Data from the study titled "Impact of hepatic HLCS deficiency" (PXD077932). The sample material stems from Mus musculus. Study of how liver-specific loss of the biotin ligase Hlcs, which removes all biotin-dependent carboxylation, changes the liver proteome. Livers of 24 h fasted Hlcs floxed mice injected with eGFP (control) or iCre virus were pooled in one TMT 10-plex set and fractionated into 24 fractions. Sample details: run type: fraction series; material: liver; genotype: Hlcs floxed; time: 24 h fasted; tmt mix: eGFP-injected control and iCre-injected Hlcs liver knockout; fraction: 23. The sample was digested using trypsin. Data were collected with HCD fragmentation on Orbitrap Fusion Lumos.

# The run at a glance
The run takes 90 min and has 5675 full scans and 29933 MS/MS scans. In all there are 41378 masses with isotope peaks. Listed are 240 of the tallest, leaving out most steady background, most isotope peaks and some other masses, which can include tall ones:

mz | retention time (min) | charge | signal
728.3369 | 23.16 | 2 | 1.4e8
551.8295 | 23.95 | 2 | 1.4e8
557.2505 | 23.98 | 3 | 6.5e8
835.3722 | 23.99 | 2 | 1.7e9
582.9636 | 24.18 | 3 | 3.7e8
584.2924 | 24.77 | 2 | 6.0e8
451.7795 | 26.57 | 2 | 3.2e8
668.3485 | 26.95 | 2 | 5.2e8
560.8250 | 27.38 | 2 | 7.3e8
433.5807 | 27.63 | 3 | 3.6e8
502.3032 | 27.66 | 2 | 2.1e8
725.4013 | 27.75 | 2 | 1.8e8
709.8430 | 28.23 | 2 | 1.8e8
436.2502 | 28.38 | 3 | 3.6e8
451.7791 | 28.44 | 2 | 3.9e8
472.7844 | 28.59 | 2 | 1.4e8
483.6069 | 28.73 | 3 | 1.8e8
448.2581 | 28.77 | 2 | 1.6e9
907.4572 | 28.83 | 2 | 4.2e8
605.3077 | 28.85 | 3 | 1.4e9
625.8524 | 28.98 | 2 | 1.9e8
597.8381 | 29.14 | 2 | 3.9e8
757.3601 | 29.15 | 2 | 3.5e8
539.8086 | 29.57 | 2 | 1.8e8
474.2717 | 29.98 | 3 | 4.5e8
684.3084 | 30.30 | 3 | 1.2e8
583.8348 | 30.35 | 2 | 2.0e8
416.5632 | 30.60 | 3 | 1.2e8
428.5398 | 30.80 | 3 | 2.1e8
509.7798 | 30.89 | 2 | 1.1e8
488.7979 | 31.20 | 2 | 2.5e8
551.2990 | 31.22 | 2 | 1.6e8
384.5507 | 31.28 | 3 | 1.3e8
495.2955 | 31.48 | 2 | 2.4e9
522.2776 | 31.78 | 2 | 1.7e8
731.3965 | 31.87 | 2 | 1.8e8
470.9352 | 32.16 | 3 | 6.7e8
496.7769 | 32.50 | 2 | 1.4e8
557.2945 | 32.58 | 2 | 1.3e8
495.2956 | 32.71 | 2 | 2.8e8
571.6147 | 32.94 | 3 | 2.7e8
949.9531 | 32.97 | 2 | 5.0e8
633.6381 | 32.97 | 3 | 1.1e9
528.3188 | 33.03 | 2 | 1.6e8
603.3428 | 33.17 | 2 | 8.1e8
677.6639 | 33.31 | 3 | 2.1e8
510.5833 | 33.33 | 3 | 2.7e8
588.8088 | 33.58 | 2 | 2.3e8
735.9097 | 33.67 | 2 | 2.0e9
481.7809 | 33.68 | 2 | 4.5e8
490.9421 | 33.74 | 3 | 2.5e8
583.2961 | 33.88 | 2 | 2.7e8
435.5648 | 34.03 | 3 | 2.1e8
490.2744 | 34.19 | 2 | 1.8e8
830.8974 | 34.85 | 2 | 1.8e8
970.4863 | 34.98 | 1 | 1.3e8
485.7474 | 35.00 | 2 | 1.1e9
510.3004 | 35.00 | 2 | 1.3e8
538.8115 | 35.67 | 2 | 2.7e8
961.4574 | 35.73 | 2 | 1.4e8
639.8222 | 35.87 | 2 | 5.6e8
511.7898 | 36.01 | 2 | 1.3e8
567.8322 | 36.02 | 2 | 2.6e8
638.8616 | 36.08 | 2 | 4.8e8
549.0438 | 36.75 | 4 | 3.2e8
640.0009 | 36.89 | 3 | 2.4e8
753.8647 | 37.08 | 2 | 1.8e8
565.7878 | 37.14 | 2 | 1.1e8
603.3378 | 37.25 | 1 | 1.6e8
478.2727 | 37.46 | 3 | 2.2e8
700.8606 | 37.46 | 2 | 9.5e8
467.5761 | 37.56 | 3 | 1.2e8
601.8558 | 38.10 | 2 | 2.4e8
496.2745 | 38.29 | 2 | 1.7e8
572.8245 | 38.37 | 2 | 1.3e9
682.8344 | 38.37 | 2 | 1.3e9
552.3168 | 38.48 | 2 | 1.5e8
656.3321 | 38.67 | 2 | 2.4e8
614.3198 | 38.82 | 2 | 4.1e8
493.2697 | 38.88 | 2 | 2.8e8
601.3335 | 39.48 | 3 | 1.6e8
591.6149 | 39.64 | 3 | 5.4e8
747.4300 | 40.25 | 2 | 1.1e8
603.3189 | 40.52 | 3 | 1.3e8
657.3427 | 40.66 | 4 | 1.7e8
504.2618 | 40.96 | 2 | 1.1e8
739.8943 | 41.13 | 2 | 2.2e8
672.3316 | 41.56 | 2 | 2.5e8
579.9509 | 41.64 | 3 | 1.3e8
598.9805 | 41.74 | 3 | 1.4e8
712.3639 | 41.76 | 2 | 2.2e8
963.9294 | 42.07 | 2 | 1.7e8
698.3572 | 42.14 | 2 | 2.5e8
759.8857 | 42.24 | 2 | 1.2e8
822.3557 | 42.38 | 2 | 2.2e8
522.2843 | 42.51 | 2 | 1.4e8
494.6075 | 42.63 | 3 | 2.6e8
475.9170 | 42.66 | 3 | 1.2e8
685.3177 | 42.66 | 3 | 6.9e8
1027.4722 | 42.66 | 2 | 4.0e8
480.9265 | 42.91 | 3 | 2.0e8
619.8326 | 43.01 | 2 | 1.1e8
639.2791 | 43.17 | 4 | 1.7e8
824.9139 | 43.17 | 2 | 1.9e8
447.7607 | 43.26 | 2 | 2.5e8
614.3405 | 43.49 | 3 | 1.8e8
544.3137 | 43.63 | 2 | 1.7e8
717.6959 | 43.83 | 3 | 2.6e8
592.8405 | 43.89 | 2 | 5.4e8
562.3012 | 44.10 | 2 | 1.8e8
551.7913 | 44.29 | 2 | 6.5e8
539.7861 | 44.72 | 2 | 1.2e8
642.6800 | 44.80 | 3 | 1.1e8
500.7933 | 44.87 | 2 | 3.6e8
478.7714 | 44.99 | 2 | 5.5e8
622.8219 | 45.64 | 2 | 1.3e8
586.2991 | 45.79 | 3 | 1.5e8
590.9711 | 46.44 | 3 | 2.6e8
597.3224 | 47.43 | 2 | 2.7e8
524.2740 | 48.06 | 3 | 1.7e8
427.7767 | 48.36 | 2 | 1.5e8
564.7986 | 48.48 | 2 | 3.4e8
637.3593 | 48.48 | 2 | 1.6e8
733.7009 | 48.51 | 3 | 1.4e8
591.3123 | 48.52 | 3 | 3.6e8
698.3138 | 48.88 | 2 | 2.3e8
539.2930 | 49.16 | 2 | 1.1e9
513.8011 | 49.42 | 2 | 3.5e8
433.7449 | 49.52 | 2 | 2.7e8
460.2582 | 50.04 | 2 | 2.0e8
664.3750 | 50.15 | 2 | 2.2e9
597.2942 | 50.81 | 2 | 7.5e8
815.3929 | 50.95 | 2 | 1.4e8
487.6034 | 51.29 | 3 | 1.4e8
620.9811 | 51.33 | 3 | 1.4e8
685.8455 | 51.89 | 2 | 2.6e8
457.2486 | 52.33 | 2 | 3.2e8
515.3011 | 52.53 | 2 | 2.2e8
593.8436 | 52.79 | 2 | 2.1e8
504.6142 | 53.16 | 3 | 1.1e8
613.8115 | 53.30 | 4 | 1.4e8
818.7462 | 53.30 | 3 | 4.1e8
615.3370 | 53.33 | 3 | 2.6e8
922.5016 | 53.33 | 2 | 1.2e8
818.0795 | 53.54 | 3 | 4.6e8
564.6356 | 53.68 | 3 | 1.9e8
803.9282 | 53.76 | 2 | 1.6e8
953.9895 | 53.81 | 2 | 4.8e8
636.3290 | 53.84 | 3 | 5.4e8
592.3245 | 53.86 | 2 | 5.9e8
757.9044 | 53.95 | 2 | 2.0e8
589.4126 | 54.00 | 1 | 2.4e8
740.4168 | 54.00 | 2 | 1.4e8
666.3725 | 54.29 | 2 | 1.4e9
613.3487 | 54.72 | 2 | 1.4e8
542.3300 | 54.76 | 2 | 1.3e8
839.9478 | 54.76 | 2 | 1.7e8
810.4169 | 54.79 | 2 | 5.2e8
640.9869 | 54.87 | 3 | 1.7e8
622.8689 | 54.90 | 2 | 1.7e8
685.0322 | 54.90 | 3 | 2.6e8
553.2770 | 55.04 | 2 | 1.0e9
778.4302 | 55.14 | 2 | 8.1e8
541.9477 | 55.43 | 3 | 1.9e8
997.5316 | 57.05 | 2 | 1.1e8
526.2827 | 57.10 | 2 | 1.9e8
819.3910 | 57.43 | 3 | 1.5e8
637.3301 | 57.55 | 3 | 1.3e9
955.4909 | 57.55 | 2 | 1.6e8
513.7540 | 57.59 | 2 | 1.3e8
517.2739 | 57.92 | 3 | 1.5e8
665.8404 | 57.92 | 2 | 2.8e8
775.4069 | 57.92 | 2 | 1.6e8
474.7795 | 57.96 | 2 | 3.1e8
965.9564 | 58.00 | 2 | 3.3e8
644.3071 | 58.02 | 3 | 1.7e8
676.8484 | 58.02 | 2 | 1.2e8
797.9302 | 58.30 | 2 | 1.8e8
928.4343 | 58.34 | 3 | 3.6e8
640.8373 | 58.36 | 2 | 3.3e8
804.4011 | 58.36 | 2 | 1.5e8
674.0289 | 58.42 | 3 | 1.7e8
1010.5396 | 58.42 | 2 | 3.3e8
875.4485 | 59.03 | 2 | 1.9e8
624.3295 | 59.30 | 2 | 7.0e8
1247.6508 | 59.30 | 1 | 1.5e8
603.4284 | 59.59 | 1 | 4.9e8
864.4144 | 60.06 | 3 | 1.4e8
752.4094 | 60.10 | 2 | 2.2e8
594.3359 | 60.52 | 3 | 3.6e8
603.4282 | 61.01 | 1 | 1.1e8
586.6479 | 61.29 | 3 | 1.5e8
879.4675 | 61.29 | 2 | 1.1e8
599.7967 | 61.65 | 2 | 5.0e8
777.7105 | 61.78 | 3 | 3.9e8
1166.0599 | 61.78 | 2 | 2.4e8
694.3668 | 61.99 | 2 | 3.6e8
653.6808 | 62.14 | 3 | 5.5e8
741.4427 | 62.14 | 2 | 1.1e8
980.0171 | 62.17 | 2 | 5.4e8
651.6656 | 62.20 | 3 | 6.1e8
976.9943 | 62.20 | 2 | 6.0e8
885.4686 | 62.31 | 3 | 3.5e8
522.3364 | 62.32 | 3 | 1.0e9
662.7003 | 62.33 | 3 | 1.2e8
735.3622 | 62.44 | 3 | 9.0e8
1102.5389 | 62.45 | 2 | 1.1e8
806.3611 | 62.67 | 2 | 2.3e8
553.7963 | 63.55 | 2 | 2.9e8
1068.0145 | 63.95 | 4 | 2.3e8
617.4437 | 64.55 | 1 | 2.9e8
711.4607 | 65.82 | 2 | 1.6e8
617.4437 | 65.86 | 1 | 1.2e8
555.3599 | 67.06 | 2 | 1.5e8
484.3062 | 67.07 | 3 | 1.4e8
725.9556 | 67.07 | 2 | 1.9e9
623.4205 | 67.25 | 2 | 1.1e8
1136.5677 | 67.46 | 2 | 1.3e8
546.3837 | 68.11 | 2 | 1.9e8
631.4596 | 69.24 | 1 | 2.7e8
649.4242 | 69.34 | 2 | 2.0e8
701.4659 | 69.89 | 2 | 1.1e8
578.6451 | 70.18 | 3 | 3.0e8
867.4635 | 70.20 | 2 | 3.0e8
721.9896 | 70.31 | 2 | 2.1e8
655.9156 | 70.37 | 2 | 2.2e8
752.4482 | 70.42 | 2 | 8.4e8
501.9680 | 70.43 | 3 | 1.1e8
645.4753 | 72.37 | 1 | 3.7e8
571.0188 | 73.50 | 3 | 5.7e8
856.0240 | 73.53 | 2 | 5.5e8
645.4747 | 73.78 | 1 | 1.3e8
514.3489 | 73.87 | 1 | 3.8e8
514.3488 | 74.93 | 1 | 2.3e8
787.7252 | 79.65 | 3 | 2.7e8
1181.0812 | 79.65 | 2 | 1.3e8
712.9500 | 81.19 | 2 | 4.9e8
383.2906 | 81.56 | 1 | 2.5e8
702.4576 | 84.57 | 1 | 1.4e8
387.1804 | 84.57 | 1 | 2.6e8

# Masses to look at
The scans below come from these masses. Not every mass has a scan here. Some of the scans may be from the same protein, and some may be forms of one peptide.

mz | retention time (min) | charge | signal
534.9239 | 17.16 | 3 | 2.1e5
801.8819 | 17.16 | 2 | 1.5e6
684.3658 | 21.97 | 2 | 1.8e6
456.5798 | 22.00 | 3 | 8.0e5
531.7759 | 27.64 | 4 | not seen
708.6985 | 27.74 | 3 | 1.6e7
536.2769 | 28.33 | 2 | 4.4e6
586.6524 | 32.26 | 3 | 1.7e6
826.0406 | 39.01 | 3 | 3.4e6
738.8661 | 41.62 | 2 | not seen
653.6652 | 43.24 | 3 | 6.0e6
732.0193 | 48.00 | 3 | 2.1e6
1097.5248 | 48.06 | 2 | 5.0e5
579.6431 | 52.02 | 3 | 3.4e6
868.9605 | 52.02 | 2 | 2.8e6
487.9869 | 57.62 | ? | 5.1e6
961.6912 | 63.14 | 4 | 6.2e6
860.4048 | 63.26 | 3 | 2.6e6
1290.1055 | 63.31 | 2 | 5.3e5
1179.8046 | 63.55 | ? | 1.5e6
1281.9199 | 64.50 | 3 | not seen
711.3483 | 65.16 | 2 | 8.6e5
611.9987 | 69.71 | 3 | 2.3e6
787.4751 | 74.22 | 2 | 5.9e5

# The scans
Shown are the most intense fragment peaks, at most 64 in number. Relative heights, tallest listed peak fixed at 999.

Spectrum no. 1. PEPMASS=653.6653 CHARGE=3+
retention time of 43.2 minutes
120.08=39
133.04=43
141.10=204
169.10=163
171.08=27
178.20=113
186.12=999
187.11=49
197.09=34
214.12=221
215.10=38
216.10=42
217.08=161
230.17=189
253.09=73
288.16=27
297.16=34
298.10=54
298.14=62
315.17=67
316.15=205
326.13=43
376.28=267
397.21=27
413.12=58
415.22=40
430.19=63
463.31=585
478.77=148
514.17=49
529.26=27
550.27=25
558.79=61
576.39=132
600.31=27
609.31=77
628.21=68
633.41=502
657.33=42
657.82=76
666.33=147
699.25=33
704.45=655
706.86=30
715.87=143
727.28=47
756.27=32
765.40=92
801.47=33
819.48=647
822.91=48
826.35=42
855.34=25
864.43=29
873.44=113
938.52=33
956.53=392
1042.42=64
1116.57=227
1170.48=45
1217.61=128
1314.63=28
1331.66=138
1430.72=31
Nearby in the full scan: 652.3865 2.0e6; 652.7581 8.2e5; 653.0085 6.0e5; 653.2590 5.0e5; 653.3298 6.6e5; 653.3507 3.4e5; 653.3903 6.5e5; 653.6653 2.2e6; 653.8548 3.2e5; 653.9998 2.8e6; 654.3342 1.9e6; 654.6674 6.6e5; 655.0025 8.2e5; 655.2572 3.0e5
Candidate: NVTDVVNTC(cam)HDAGISK(tmt) (0.99)
Peak assignments:
- a2, 186.12
- y5, 704.45
- y6, 819.48
- y2, 463.31
- y4, 633.41
- y7, 956.53
- y1, 376.28
- y8, 1116.57
- b2, 214.12
- int. VTD, 316.15
- whole tag, 230.17
- int. TD, 217.08
- y7++, 478.77
- y10++, 666.33
- y11++, 715.87
- y10, 1331.66
- y3, 576.39
- y9, 1217.61
- y14++, 873.44
- y12++, 765.40
- y9++, 609.31
- y10-NH3++, 657.82
- int. HD, 253.09
- b3, 315.17
- b4, 430.19
- b3-NH3, 298.14
- y8++, 558.79
- int. C(cam)HD, 413.12
- int. C(cam)H, 298.10
- int. DV-CO, 187.11
- int. TC(cam)HD, 514.17
- y13++, 822.91
- immonium C(cam), 133.04
- y10-H2O++, 657.33
- int. NT, 216.10
- int. VTDV, 415.22
- int. DV, 215.10
- b2-NH3, 197.09
- b3-H2O, 297.16
- y6-H2O, 801.47
- y7-H2O, 938.52
- y11, 1430.72
- y11-H2O++, 706.86
- y14-H2O++, 864.43
- y10-NH3, 1314.63
- b5, 529.26
- y9-H2O++, 600.31
- y8-NH3++, 550.27

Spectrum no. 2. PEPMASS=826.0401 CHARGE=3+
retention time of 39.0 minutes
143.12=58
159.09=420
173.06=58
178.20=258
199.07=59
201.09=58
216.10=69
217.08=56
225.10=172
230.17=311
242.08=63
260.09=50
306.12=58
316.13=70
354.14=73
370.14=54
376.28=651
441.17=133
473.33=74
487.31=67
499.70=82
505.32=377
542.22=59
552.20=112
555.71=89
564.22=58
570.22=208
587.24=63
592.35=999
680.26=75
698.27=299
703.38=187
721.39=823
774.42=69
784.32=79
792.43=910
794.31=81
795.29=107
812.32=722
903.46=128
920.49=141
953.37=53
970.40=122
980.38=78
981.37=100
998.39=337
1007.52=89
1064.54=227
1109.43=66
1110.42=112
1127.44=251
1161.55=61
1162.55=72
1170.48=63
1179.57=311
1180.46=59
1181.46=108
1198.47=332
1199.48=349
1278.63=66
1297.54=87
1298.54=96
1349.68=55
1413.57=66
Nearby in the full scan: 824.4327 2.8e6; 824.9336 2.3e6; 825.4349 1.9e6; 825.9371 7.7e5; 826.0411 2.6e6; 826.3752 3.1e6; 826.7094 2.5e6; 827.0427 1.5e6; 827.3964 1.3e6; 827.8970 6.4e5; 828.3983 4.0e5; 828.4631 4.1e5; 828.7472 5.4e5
Candidate: HSESEQNWEAVDGSQAESEK(tmt) (0.99)
Peak assignments:
- y3, 592.35
- y5, 792.43
- y4, 721.39
- b7, 812.32
- y1, 376.28
- immonium W, 159.09
- y2, 505.32
- b10 M+1, 1199.48
- b8, 998.39
- b10, 1198.47
- y9, 1179.57
- whole tag, 230.17
- b6, 698.27
- b9, 1127.44
- y8, 1064.54
- b5, 570.22
- y4-H2O, 703.38
- b2, 225.10
- y6, 920.49
- b4, 441.17
- y6-NH3, 903.46
- a8, 970.40
- b9-NH3, 1110.42
- b5-H2O, 552.20
- b10-NH3, 1181.46
- b7-NH3, 795.29
- b8-NH3, 981.37
- b11 M+1, 1298.54
- y7, 1007.52
- b9-NH3++, 555.71
- b11, 1297.54
- b8++, 499.70
- b7-H2O, 794.31
- a7, 784.32
- b8-H2O, 980.38
- b6-H2O, 680.26
- b3, 354.14
- y9-H2O M+1, 1162.55
- int. WE, 316.13
- y5-H2O, 774.42
- int. SQ, 216.10
- y2-H2O, 487.31
- b9-H2O, 1109.43
- y10, 1278.63
- a10, 1170.48
- int. DGS-H2O, 242.08
- y9-H2O, 1161.55
- a5, 542.22
- int. SE-H2O, 199.07
- b10-H2O, 1180.46
- b9++, 564.22
- int. EA, 201.09
- int. DG, 173.06
- int. SE, 217.08
- y11, 1349.68
- int. DGS, 260.09

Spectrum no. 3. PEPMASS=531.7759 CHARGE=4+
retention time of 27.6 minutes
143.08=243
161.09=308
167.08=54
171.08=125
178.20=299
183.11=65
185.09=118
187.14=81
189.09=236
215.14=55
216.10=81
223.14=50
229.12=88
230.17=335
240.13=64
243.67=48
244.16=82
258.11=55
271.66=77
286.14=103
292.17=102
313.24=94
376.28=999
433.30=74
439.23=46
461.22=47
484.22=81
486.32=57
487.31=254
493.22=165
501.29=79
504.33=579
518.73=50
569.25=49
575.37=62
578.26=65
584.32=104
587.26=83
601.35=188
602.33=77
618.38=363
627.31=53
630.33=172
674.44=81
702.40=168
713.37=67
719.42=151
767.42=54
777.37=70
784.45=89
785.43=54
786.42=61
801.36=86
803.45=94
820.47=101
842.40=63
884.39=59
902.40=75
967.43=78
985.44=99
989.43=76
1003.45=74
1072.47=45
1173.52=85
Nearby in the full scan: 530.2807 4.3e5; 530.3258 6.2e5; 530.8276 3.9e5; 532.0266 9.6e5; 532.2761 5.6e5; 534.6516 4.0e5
Candidate: STSTLHTNM(ox)TTLTTNQK(tmt) (0.99)
Peak assignments:
- y1, 376.28
- y2, 504.33
- y3, 618.38
- whole tag, 230.17
- a2, 161.09
- y2-NH3, 487.31
- b2, 189.09
- y3-NH3, 601.35
- y4-NH3, 702.40
- y4, 719.42
- b2-H2O, 171.08
- y5, 820.47
- y5-NH3, 803.45
- b11-H2O, 1173.52
- b11-H2O++, 587.26
- y2-NH3++, 244.16
- int. TL-CO, 187.14
- int. TN, 216.10
- b9, 989.43
- b8, 842.40
- y2-H2O, 486.32
- b3-H2O, 258.11
- int. TL, 215.14
- b6, 627.31
- int. STLH, 439.23
- b10-H2O, 1072.47

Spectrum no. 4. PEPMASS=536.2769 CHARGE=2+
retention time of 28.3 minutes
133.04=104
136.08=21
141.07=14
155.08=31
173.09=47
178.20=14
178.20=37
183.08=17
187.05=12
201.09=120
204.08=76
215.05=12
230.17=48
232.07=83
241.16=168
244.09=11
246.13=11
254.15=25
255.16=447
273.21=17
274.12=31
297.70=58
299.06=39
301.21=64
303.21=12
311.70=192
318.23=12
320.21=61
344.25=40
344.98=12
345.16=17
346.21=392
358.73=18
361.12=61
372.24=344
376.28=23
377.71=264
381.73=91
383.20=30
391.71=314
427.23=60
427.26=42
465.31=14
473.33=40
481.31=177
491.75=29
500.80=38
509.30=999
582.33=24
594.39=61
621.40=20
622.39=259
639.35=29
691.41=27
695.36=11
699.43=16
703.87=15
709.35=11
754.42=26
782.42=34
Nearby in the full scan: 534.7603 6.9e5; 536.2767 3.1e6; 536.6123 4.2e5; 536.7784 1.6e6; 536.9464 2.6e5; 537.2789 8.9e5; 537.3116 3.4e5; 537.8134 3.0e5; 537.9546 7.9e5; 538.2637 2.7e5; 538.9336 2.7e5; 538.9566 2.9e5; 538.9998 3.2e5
Candidate: (tmt)-AAHLC(cam)AEA (0.98)
Peak assignments:
- b3, 509.30
- b2, 372.24
- b5++, 391.71
- b4, 622.39
- b4++, 311.70
- a3, 481.31
- y2-H2O, 201.09
- immonium C(cam), 133.04
- int. C(cam)A, 232.07
- int. C(cam)A-CO, 204.08
- b1, 301.21
- int. C(cam)AE, 361.12
- a4, 594.39
- b6++, 427.23
- whole tag, 230.17
- a2, 344.25
- b5, 782.42
- int. LC(cam), 274.12
- b7++, 491.75
- a5, 754.42
- int. LC(cam)A, 345.16
- a1, 273.21
- int. LC(cam)-CO, 246.13

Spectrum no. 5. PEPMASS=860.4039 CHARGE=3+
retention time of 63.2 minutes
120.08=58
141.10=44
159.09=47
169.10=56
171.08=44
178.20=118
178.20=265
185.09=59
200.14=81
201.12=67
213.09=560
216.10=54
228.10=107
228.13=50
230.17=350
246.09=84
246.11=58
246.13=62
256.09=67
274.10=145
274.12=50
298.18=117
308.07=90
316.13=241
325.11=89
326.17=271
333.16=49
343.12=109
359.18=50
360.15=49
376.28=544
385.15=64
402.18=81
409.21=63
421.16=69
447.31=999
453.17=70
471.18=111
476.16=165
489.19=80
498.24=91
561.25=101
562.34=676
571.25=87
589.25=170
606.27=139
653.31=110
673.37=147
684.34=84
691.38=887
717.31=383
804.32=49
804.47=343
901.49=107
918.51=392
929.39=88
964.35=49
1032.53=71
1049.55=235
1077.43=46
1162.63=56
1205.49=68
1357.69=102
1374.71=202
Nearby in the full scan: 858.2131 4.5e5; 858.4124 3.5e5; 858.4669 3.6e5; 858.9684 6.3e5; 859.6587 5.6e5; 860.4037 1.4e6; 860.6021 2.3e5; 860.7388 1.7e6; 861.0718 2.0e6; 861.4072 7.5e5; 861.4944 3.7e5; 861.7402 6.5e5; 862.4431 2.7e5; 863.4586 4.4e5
Candidate: DGTSQPAM(ox)C(cam)LQPDIMNLEDAK(tmt) (0.95)
Peak assignments:
- y2, 447.31
- y4, 691.38
- y3, 562.34
- int. PD, 213.09
- y1, 376.28
- y6, 918.51
- int. PAM(ox)C(cam)LQ, 717.31
- whole tag, 230.17
- y5, 804.47
- int. PDI, 326.17
- int. PAM(ox), 316.13
- y7, 1049.55
- y10, 1374.71
- int. PAM(ox)C(cam)L, 589.25
- int. PAM(ox)C(cam), 476.16
- y4-H2O, 673.37
- b3, 274.10
- b5-H2O, 471.18
- b4-H2O, 343.12
- y6-NH3, 901.49
- y10-NH3, 1357.69
- int. M(ox)C(cam), 308.07
- int. PDIMN, 571.25
- int. MN, 246.09
- int. PDIMNL, 684.34
- int. C(cam)LQ, 402.18
- int. NL-CO, 200.14
- b5, 489.19
- y7-NH3, 1032.53
- int. M(ox)C(cam)L, 421.16
- b11, 1205.49
- b3-H2O, 256.09
- int. C(cam)L-CO, 246.13
- int. PD-CO, 185.09
- a3, 246.11
- y8, 1162.63
- int. PA, 169.10
- int. SQ, 216.10
- int. NL, 228.13
- int. IMN, 359.18
- int. C(cam)L, 274.12
- b8, 804.32
- b9, 964.35
- b10, 1077.43
- int. PA-CO, 141.10

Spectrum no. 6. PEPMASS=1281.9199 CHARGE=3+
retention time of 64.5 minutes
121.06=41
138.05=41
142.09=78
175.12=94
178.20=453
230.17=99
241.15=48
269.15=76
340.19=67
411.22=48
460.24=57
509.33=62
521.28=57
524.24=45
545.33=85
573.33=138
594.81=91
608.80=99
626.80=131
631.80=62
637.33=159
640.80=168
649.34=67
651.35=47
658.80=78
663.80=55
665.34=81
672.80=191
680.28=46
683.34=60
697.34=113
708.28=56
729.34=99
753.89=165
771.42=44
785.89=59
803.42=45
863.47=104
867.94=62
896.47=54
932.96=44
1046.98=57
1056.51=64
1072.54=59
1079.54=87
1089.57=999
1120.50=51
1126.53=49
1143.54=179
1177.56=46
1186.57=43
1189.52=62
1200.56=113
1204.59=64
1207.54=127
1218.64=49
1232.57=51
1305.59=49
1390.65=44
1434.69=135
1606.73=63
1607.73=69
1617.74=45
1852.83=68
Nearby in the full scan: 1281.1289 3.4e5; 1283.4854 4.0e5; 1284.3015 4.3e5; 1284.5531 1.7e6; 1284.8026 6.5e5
Candidate: (tmt)-M(diox)MLPPEC(cam)SHLLVEEYM(ox)GDTEDPETLQAQFR (0.70); else (tmt)-MM(diox)LPPEC(cam)SHLLVEEYM(ox)GDTEDPETLQAQFR (0.20)
Localization is not certain.
Peak assignments under the best match:
- y9, 1089.57
- b9++, 672.80
- b3, 637.33
- y12, 1434.69
- b8, 1207.54
- y7, 863.47
- whole tag, 230.17
- b10++, 729.34
- y1, 175.12
- y11-NH3++, 658.80
- y14 M+1, 1607.73
- y16-CH4SO, 1852.83
- y5, 649.34
- y10, 1204.59
- y14, 1606.73
- b8-H2O, 1189.52
- b11++, 785.89
- y9-NH3, 1072.54
- y4, 521.28
- int. PPEC(cam)SH, 708.28
- b9-H2O++, 663.80
- b7, 1120.50
- b2, 524.24

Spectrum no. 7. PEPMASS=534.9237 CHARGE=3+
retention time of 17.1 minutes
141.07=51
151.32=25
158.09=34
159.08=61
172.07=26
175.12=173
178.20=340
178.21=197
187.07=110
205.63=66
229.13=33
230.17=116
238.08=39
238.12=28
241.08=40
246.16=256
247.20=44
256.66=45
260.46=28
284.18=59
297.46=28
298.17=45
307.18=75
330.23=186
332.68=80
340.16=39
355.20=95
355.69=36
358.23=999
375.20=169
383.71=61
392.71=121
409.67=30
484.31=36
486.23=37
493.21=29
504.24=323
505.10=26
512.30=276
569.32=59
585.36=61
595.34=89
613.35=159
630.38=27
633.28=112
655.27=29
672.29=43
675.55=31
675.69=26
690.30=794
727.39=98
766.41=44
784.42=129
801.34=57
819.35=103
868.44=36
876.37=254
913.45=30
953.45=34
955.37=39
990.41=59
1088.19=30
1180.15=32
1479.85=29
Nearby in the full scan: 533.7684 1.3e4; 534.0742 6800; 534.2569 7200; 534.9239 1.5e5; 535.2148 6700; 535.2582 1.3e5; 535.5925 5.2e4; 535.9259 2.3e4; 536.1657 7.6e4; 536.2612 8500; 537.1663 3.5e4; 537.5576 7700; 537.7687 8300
Candidate: (tmt)-QPGTNGEGEEEAR (0.99)
Peak assignments:
- b1, 358.23
- y6, 690.30
- y4, 504.24
- b3, 512.30
- y2, 246.16
- y8, 876.37
- a1, 330.23
- y1, 175.12
- y3, 375.20
- b4, 613.35
- b6, 784.42
- whole tag, 230.17
- y5, 633.28
- int. GE, 187.07
- y7, 819.35
- b5, 727.39
- b4-H2O, 595.34
- a4, 585.36
- int. GT, 159.08
- y9, 990.41
- y7-H2O, 801.34
- int. GT-H2O, 141.07
- b6-H2O, 766.41
- y6-H2O, 672.29
- y4-H2O, 486.23
- a3, 484.31
- b8-NH3, 953.45
- y1-NH3, 158.09
- y2-NH3, 229.13
- b7, 913.45
- int. NG, 172.07

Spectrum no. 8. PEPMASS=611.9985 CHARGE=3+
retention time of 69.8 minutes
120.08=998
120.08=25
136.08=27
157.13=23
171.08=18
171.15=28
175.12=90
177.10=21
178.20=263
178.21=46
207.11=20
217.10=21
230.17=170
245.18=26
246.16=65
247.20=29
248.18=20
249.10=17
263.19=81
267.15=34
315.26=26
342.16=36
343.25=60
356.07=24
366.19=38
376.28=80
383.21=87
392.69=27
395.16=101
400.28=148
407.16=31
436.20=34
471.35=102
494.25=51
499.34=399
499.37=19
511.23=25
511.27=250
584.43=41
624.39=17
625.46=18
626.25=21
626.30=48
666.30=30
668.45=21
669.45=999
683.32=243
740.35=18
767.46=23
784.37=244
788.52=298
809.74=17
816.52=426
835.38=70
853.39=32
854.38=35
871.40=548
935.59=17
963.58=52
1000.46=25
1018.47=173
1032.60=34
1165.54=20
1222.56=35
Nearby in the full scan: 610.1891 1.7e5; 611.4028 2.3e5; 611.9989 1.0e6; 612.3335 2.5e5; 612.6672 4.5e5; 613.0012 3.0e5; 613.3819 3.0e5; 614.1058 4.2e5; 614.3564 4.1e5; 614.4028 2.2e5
Candidate: (tmt)-LGVLGFFSTGDQHAR (0.99)
Peak assignments:
- b5, 669.45
- immonium F, 120.08
- y8, 871.40
- b6, 816.52
- b3, 499.34
- a6, 788.52
- y4, 511.27
- y7, 784.37
- y6, 683.32
- y9, 1018.47
- whole tag, 230.17
- b2, 400.28
- a3, 471.35
- y1, 175.12
- y3, 383.21
- y2, 246.16
- b1, 343.25
- b7, 963.58
- y4-NH3, 494.25
- y5, 626.30
- y3-NH3, 366.19
- y6++, 342.16
- y11, 1222.56
- y8-NH3, 854.38
- y8++, 436.20
- b8-H2O, 1032.60
- y8-H2O, 853.39
- y6-NH3, 666.30
- y7++, 392.69
- a1, 315.26
- y9-H2O, 1000.46
- y10, 1165.54
- a7, 935.59

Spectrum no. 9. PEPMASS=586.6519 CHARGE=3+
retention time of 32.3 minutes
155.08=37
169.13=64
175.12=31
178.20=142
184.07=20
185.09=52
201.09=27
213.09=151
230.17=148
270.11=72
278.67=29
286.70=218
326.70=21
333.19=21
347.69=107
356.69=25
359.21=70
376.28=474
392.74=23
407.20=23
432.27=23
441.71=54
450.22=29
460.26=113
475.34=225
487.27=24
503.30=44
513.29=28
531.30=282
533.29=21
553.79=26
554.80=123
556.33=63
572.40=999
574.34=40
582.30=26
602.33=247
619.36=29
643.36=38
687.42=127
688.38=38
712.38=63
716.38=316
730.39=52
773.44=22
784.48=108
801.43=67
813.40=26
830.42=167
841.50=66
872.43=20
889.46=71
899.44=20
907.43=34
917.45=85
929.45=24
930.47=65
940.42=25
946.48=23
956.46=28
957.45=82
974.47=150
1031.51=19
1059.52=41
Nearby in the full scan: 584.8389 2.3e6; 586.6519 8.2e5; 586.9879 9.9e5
Candidate: (tmt)-ETAANNSGPDPVK(tmt) (0.99)
Peak assignments:
- y3, 572.40
- y1, 376.28
- b5, 716.38
- b3, 531.30
- b4, 602.33
- y2, 475.34
- y3++, 286.70
- b6, 830.42
- int. PD, 213.09
- b8, 974.47
- whole tag, 230.17
- y4, 687.42
- b2, 460.26
- y5, 784.48
- b7, 917.45
- b8-NH3, 957.45
- int. GPD, 270.11
- a7, 889.46
- b1, 359.21
- y6, 841.50
- int. PD-CO, 185.09
- a3, 503.30
- a4, 574.34
- a5, 688.38
- int. GP, 155.08
- b8-H2O, 956.46
- b3-H2O, 513.29
- b6-NH3, 813.40
- y5++, 392.74
- a8, 946.48
- a2, 432.27
- b7-H2O, 899.44

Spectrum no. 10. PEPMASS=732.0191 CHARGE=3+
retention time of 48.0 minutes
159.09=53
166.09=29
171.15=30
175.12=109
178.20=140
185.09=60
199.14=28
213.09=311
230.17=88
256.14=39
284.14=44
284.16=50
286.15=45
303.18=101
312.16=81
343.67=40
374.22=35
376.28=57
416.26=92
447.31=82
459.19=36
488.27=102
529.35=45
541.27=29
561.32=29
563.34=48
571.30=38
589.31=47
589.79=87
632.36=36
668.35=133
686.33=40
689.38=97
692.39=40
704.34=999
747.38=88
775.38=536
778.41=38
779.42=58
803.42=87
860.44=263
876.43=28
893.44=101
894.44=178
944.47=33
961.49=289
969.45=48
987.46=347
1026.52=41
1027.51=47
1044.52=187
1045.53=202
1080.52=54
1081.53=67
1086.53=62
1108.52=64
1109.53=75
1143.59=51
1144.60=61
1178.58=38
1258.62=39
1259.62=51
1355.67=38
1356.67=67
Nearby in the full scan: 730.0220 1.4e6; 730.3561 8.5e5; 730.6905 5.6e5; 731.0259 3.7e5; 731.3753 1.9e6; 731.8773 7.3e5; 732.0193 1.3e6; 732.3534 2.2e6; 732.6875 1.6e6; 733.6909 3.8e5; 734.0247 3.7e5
Candidate: (tmt)-GSNTDAPDVM(ox)TGNC(cam)LLQR (0.99)
Peak assignments:
- b5, 704.34
- b6, 775.38
- b8, 987.46
- int. PD, 213.09
- y8, 961.49
- y7, 860.44
- y9-CH4SO M+1, 1045.53
- y9-CH4SO, 1044.52
- y1, 175.12
- b3, 488.27
- y2, 303.18
- y5, 689.38
- y3, 416.26
- a6, 747.38
- whole tag, 230.17
- y6, 803.42
- int. PDV, 312.16
- y9 M+1, 1109.53
- y9, 1108.52
- b9, 1086.53
- y10-CH4SO M+1, 1144.60
- int. PD-CO, 185.09
- y10-CH4SO, 1143.59
- y11-CH4SO M+1, 1259.62
- b8-H2O, 969.45
- b4, 589.31
- y4, 529.35
- b5-H2O, 686.33
- y11-CH4SO, 1258.62
- y12-CH4SO, 1355.67
- b4-H2O, 571.30
- int. PDVM(ox), 459.19
- b2, 374.22
- a4, 561.32

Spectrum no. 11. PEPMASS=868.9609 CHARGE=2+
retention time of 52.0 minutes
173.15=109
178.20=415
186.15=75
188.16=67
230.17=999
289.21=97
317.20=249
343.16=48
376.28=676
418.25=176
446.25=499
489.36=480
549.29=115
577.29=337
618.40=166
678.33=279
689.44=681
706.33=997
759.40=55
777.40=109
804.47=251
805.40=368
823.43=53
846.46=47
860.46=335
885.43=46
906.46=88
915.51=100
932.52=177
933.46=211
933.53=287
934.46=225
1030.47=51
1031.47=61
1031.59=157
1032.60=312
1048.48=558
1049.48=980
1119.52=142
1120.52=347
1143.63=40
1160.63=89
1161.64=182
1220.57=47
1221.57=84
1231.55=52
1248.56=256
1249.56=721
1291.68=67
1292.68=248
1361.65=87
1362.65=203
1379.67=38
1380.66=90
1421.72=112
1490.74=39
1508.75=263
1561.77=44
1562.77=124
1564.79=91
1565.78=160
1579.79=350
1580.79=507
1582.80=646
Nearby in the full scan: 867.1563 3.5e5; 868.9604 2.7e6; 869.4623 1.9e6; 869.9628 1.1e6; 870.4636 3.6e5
Candidate: (tmt)-SEMEVQDAELK(tmt) (0.99)
Peak assignments:
- whole tag, 230.17
- b4, 706.33
- y4, 689.44
- y1, 376.28
- b7, 1048.48
- b2, 446.25
- y2, 489.36
- b5, 805.40
- b3, 577.29
- a4, 678.33
- b9, 1248.56
- y5, 804.47
- b1, 317.20
- b6 M+1, 934.46
- b6, 933.46
- y6, 932.52
- a2, 418.25
- y3, 618.40
- y7, 1031.59
- b8, 1119.52
- a3, 549.29
- a5, 777.40
- y6-NH3, 915.51
- a1, 289.21
- y8, 1160.63
- b10, 1361.65
- y9, 1291.68
- b7-H2O M+1, 1031.47
- b7-H2O, 1030.47
- int. VQD, 343.16
- a9, 1220.57

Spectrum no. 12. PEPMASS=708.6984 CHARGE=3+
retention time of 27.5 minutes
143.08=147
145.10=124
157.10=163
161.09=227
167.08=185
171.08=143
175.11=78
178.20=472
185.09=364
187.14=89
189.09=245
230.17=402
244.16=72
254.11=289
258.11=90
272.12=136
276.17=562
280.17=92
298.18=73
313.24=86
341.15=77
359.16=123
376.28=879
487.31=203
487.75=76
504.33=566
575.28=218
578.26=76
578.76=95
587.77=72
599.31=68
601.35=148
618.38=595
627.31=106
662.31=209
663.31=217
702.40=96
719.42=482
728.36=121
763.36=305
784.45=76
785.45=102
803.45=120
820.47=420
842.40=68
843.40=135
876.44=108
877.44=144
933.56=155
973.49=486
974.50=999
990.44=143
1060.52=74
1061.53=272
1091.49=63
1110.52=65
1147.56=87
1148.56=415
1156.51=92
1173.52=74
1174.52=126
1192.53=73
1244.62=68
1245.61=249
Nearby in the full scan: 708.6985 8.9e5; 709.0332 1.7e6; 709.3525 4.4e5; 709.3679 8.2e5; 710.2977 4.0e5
Same neutral mass as scan 3, at another charge and at about the same time. The peaks in common include that scan's b2, b6, b8, y1, y2, y3, y4 and y5.
Candidate: STSTLHTNM(ox)TTLTTNQK(tmt) (0.99)
Peak assignments:
- y1, 376.28
- y3, 618.38
- y2, 504.33
- y4, 719.42
- y5, 820.47
- whole tag, 230.17
- b2, 189.09
- a2, 161.09
- y2-NH3, 487.31
- y6, 933.56
- y3-NH3, 601.35
- b2-H2O, 171.08
- b4-H2O, 359.16
- b7, 728.36
- y5-NH3, 803.45
- b6, 627.31
- y4-NH3, 702.40
- b3-H2O, 258.11
- b11-H2O, 1173.52
- y2-NH3++, 244.16
- a6, 599.31
- b8, 842.40

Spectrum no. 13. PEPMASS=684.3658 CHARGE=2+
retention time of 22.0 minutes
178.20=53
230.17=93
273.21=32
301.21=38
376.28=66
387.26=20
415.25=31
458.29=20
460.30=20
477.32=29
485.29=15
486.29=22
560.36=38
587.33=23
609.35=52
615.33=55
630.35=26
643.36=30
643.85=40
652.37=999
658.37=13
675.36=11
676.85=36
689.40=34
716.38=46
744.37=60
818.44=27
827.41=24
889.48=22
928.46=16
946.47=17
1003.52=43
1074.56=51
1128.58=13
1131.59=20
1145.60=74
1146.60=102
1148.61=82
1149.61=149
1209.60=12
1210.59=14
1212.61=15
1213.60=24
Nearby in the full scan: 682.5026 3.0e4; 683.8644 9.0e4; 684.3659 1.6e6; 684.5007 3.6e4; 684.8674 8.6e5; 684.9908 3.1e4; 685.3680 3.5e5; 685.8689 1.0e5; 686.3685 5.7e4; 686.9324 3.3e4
Candidate: (tmt)-ANAEEM(ox)TK(tmt) (0.99)
Peak assignments:
- precursor-CH4SO++, 652.37
- whole tag, 230.17
- y1, 376.28
- b5, 744.37
- b4, 615.33
- a5, 716.38
- y7-CH4SO, 1003.52
- y3-CH4SO, 560.36
- b1, 301.21
- y4-CH4SO, 689.40
- a1, 273.21
- b2, 415.25
- y2, 477.32
- y5-CH4SO, 818.44
- b6-CH4SO, 827.41
- a4, 587.33
- b3, 486.29
- y6-CH4SO, 889.48
- a2, 387.26
- y2-NH3, 460.30
- a3, 458.29
- b7-CH4SO, 928.46
- precursor-H2O++, 675.36

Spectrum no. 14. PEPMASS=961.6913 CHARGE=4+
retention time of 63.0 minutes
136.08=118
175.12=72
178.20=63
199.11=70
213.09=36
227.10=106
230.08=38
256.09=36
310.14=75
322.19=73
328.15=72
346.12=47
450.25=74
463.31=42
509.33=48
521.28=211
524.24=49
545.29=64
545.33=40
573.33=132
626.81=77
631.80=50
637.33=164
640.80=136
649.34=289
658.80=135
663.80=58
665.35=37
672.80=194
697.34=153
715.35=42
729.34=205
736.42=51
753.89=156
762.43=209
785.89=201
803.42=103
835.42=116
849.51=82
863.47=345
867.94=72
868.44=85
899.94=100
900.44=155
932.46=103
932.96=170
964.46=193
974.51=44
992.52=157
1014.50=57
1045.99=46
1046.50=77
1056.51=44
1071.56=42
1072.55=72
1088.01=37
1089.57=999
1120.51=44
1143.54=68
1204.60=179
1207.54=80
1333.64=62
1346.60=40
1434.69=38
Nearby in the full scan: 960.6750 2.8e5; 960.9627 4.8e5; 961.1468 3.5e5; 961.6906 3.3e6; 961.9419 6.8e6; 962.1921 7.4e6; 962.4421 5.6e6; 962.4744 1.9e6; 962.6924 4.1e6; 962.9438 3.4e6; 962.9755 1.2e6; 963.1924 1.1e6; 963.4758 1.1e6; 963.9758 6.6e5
Candidate: (tmt)-MM(diox)LPPEC(cam)SHLLVEEYM(ox)GDTEDPETLQAQFR (0.55); else (tmt)-M(diox)MLPPEC(cam)SHLLVEEYM(ox)GDTEDPETLQAQFR (0.35)
Localization is not certain.
Peak assignments under the best match:
- y9, 1089.57
- y7, 863.47
- y5, 649.34
- y4, 521.28
- y6, 762.43
- b10++, 729.34
- b11++, 785.89
- b9++, 672.80
- b14++, 964.46
- y10, 1204.60
- b3, 637.33
- y8, 992.52
- b13++ M+1, 900.44
- y11-NH3++, 658.80
- immonium Y, 136.08
- b12++, 835.42
- int. PE, 227.10
- b13++, 899.94
- b8, 1207.54
- b15++ M+1, 1046.50
- int. PET-H2O, 310.14
- y3, 450.25
- y2, 322.19
- int. PET, 328.15
- y1, 175.12
- y9-NH3, 1072.55
- int. PE-CO, 199.11
- y9++, 545.29
- y11, 1333.64
- b9-H2O++, 663.80
- b2, 524.24
- int. DTE, 346.12
- b15++, 1045.99
- b7, 1120.51
- y8-H2O, 974.51
- y9-H2O, 1071.56
- y12, 1434.69
- int. DP, 213.09

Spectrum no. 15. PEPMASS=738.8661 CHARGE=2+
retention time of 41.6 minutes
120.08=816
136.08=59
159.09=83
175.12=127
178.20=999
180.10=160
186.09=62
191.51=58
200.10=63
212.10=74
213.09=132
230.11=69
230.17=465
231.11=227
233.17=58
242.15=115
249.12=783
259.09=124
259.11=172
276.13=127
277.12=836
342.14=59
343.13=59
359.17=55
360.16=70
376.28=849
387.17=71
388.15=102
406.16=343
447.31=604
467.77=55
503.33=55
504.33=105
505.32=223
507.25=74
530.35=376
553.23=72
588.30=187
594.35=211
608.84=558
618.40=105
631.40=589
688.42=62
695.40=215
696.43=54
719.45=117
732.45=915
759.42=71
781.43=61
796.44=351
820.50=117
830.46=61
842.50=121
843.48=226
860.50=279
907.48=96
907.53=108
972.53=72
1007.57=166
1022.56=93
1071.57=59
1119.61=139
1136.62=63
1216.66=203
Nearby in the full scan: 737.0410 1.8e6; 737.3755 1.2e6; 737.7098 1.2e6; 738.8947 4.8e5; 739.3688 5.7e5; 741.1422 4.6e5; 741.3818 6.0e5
Candidate: FEEFQTTM(ox)AK(tmt) (0.99)
Peak assignments:
- y5-CH4SO, 732.45
- y1, 376.28
- b2, 277.12
- immonium F, 120.08
- a2, 249.12
- y2, 447.31
- y4-CH4SO, 631.40
- whole tag, 230.17
- y3-CH4SO, 530.35
- y5, 796.44
- b3, 406.16
- y6-CH4SO, 860.50
- y4, 695.40
- y3, 594.35
- b2-H2O, 259.11
- y7-CH4SO, 1007.57
- b3-H2O, 388.15
- y6-NH3, 907.48
- b4, 553.23
- y8-CH4SO, 1136.62
- y7, 1071.57

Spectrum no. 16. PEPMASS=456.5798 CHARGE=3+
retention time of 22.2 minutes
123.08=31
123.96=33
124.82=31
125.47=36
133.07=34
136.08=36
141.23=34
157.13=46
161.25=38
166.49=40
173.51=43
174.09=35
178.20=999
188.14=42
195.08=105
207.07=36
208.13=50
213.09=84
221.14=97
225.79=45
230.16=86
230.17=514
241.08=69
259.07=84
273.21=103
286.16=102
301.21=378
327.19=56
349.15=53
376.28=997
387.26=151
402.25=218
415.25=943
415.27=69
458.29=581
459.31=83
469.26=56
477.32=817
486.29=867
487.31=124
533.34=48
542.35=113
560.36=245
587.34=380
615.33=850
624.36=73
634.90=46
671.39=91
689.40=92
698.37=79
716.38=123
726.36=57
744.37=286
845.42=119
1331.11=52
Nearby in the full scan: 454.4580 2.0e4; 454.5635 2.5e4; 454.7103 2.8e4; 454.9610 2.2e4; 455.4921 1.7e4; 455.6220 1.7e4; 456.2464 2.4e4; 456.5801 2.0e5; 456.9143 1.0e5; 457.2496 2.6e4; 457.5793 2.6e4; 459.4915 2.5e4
The same neutral mass as scan 13, in a different charge state and at about the same time. Recurring here: scan 13's b1, b2, b3, b4, b5, y1 and y2.
Candidate: (tmt)-ANAEEM(ox)TK(tmt) (0.99)
Peak assignments:
- y1, 376.28
- b2, 415.25
- b3, 486.29
- b4, 615.33
- y2, 477.32
- a3, 458.29
- whole tag, 230.17
- a4, 587.34
- b1, 301.21
- b5, 744.37
- y3-CH4SO, 560.36
- a2, 387.26
- a5, 716.38
- a1, 273.21
- y4-CH4SO, 689.40
- y2-H2O++, 230.16
- y2-H2O, 459.31
- y3, 624.36
- b5-H2O, 726.36
- b3-NH3, 469.26

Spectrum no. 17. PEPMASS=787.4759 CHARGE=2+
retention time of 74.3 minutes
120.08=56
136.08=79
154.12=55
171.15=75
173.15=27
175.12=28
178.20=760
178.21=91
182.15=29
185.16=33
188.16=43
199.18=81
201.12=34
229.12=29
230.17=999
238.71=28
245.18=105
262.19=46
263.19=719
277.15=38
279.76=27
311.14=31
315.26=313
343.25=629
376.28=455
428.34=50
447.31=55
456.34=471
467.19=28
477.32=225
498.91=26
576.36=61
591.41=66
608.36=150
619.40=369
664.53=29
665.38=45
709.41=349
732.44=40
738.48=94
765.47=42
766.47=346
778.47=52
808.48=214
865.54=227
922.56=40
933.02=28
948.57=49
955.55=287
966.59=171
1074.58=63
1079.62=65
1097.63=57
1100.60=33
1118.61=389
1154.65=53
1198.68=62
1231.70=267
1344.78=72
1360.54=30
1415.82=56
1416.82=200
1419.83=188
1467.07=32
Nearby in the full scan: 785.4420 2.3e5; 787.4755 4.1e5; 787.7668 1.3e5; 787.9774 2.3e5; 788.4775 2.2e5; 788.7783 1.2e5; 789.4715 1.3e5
Candidate: (tmt)-IIYFVTMTK(tmt) (0.99)
Peak assignments:
- whole tag, 230.17
- b1, 343.25
- b2, 456.34
- y1, 376.28
- y7, 1118.61
- b3, 619.40
- y4, 709.41
- b4, 766.47
- a1, 315.26
- y6, 955.55
- y8, 1231.70
- b5, 865.54
- y2, 477.32
- y5, 808.48
- b6, 966.59
- y3, 608.36
- a4, 738.48
- immonium Y, 136.08
- a3, 591.41
- b7-H2O, 1079.62
- b8, 1198.68
- b7, 1097.63
- immonium F, 120.08
- precursor-H2O++, 778.47
- a2, 428.34
- b6-H2O, 948.57
- int. IY, 277.15
- int. VT, 201.12
- y7-H2O, 1100.60
- int. YF, 311.14

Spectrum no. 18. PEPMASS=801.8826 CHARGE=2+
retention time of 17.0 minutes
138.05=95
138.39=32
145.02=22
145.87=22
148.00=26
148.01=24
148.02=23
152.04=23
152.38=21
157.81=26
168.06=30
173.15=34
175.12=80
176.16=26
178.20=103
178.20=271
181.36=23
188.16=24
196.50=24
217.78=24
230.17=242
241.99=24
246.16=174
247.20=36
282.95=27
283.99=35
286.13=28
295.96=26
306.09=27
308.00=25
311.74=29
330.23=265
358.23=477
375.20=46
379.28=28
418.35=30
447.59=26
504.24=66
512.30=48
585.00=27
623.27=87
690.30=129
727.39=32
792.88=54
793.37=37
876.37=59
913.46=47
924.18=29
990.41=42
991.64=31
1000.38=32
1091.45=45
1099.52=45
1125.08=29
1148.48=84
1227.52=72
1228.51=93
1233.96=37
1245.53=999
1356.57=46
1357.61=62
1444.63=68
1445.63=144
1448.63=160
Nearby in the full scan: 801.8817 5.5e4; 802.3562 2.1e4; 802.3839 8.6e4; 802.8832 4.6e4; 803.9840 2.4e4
Same neutral mass as scan 7, in a different charge state and at about the same time. Shared peaks include scan 7's b7, y1, y2, y3, y4, y6, y8 and y9.
Candidate: (tmt)-QPGTNGEGEEEAR (0.99)
Peak assignments:
- y12, 1245.53
- b1, 358.23
- a1, 330.23
- whole tag, 230.17
- y2, 246.16
- y6, 690.30
- y12-NH3, 1228.51
- y12++, 623.27
- y11, 1148.48
- y1, 175.12
- y12-H2O, 1227.52
- y4, 504.24
- b11, 1357.61
- y8, 876.37
- precursor-H2O++, 792.88
- b3, 512.30
- b7, 913.46
- y3, 375.20
- b9, 1099.52
- y10, 1091.45
- y9, 990.41
- precursor-NH3++, 793.37
- b5, 727.39

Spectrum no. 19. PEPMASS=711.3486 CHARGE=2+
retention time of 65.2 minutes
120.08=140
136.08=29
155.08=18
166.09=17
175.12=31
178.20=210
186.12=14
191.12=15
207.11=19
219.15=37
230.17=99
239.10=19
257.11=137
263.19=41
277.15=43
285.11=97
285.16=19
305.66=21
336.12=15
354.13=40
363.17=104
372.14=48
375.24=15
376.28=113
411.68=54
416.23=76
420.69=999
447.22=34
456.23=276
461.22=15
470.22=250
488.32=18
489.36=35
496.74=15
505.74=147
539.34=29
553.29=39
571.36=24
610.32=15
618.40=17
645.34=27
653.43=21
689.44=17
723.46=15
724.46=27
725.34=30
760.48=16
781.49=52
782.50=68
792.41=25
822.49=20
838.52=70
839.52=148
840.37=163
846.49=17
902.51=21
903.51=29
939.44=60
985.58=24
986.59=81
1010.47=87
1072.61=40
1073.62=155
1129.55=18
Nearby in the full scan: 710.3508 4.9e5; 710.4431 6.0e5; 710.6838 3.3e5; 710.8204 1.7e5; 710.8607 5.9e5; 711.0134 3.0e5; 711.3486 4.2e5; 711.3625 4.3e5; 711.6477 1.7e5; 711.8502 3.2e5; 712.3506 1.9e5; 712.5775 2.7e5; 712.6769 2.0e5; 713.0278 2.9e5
Candidate: (tmt)-ADHGDDVAFVF (0.99)
Peak assignments:
- b6++, 420.69
- b7++, 470.22
- b6, 840.37
- b8++, 505.74
- immonium F, 120.08
- b5++, 363.17
- whole tag, 230.17
- b8, 1010.47
- b2, 416.23
- b7, 939.44
- b6-H2O++, 411.68
- b3, 553.29
- b5, 725.34
- y1, 166.09
- b4, 610.32
- b7-H2O++, 461.22
- b8-H2O++, 496.74

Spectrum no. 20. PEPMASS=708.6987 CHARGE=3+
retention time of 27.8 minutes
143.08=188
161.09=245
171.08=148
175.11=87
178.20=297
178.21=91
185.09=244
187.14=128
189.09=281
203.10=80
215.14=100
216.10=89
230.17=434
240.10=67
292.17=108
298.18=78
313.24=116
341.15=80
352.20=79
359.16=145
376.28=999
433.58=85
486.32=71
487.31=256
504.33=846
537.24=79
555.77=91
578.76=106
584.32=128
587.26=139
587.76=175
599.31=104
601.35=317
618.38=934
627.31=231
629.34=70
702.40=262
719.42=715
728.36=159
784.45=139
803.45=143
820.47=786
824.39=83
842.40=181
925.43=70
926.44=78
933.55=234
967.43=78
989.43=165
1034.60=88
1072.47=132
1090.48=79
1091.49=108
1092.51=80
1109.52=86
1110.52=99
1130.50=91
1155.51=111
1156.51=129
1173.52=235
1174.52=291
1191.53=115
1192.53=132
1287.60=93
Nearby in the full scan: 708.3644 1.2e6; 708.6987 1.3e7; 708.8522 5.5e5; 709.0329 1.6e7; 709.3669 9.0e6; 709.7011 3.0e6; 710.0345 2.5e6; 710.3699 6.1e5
The same neutral mass as scan 3, in a different charge state and at about the same time. Recurring here: scan 3's b6, b8, b9, y1, y2, y3, y4 and y5.
Candidate: STSTLHTNM(ox)TTLTTNQK(tmt) (0.99)
Peak assignments:
- y1, 376.28
- y3, 618.38
- y2, 504.33
- y5, 820.47
- y4, 719.42
- whole tag, 230.17
- y3-NH3, 601.35
- b11-H2O M+1, 1174.52
- b2, 189.09
- y4-NH3, 702.40
- y2-NH3, 487.31
- a2, 161.09
- int. TT-H2O, 185.09
- b11-H2O, 1173.52
- y6, 933.55
- b6, 627.31
- b8, 842.40
- b11-H2O++ M+1, 587.76
- b9, 989.43
- b7, 728.36
- b2-H2O, 171.08
- b4-H2O, 359.16
- y5-NH3, 803.45
- b11-H2O++, 587.26
- b11 M+1, 1192.53
- b10-H2O, 1072.47
- int. TL-CO, 187.14
- b11, 1191.53
- a6, 599.31
- int. TL, 215.14
- int. TN, 216.10
- y7, 1034.60
- int. TT-CO, 175.11
- b8-H2O, 824.39
- int. TT, 203.10
- b10, 1090.48
- int. TLH, 352.20
- b9-CH4SO M+1, 926.44
- y2-H2O, 486.32
- b9-CH4SO, 925.43

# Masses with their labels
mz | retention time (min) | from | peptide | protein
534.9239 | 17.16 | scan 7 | (tmt)-QPGTNGEGEEEAR | Ankfy1
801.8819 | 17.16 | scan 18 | (tmt)-QPGTNGEGEEEAR | Ankfy1
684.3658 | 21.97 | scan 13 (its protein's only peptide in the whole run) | (tmt)-ANAEEM(ox)TK(tmt) | Hdac1 (rests on one peptide)
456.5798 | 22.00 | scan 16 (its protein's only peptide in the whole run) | (tmt)-ANAEEM(ox)TK(tmt) | Hdac1 (rests on one peptide)
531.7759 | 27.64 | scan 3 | STSTLHTNM(ox)TTLTTNQK(tmt) | Mtnd5
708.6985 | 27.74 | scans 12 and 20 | STSTLHTNM(ox)TTLTTNQK(tmt) | Mtnd5
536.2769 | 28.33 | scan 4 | (tmt)-AAHLC(cam)AEA | Pa2g4
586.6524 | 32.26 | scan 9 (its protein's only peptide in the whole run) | (tmt)-ETAANNSGPDPVK(tmt) | Map7d1 (rests on one peptide)
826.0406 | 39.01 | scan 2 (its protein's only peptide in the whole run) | HSESEQNWEAVDGSQAESEK(tmt) | Igf2r (rests on one peptide)
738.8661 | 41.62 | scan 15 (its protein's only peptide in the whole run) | FEEFQTTM(ox)AK(tmt) | Txlng (rests on one peptide)
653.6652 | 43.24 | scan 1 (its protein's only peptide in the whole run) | NVTDVVNTC(cam)HDAGISK(tmt) | Rtcb (rests on one peptide)
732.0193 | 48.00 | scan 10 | (tmt)-GSNTDAPDVM(ox)TGNC(cam)LLQR | Ankfy1
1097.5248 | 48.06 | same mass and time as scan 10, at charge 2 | (tmt)-GSNTDAPDVM(ox)TGNC(cam)LLQR | Ankfy1
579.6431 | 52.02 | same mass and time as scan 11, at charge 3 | (tmt)-SEMEVQDAELK(tmt) | Pa2g4
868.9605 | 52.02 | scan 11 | (tmt)-SEMEVQDAELK(tmt) | Pa2g4
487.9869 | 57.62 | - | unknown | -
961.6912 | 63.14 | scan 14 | (tmt)-MM(diox)LPPEC(cam)SHLLVEEYM(ox)GDTEDPETLQAQFR (site uncertain) | Ces2a
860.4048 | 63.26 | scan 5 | DGTSQPAM(ox)C(cam)LQPDIMNLEDAK(tmt) | Ces2a
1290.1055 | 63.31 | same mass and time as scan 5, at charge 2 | DGTSQPAM(ox)C(cam)LQPDIMNLEDAK(tmt) | Ces2a
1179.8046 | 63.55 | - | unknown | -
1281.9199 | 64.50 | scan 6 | (tmt)-M(diox)MLPPEC(cam)SHLLVEEYM(ox)GDTEDPETLQAQFR (site uncertain) | Ces2a
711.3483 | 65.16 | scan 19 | (tmt)-ADHGDDVAFVF | Ces2a
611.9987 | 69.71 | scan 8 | (tmt)-LGVLGFFSTGDQHAR | Ces2a (or a close relative)
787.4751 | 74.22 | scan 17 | (tmt)-IIYFVTMTK(tmt) | Mtnd5

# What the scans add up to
- Scans 3, 12, 17 and 20: 2 peptides of NADH-ubiquinone oxidoreductase chain 5 (Mtnd5, P03921). These scans cover residues 426-434 and 565-581 of its 607 residues.
- Scans 4 and 11: 2 peptides of Proliferation-associated protein 2G4 (Pa2g4, P50580). These scans cover residues 145-152 and 345-355 of its 394 residues.
- Scans 5, 6, 8, 14 and 19: 4 peptides of Pyrethroid hydrolase Ces2a (Ces2a, Q8QZR3). These scans cover residues 87-107, 178-192, 378-407 and 454-464 of its 558 residues. 1 of the peptides could also come from a close relative.
- Scans 7, 10 and 18: 2 peptides of Rabankyrin-5 (Ankfy1, Q810B6). These scans cover residues 447-464 and 756-768 of its 1169 residues.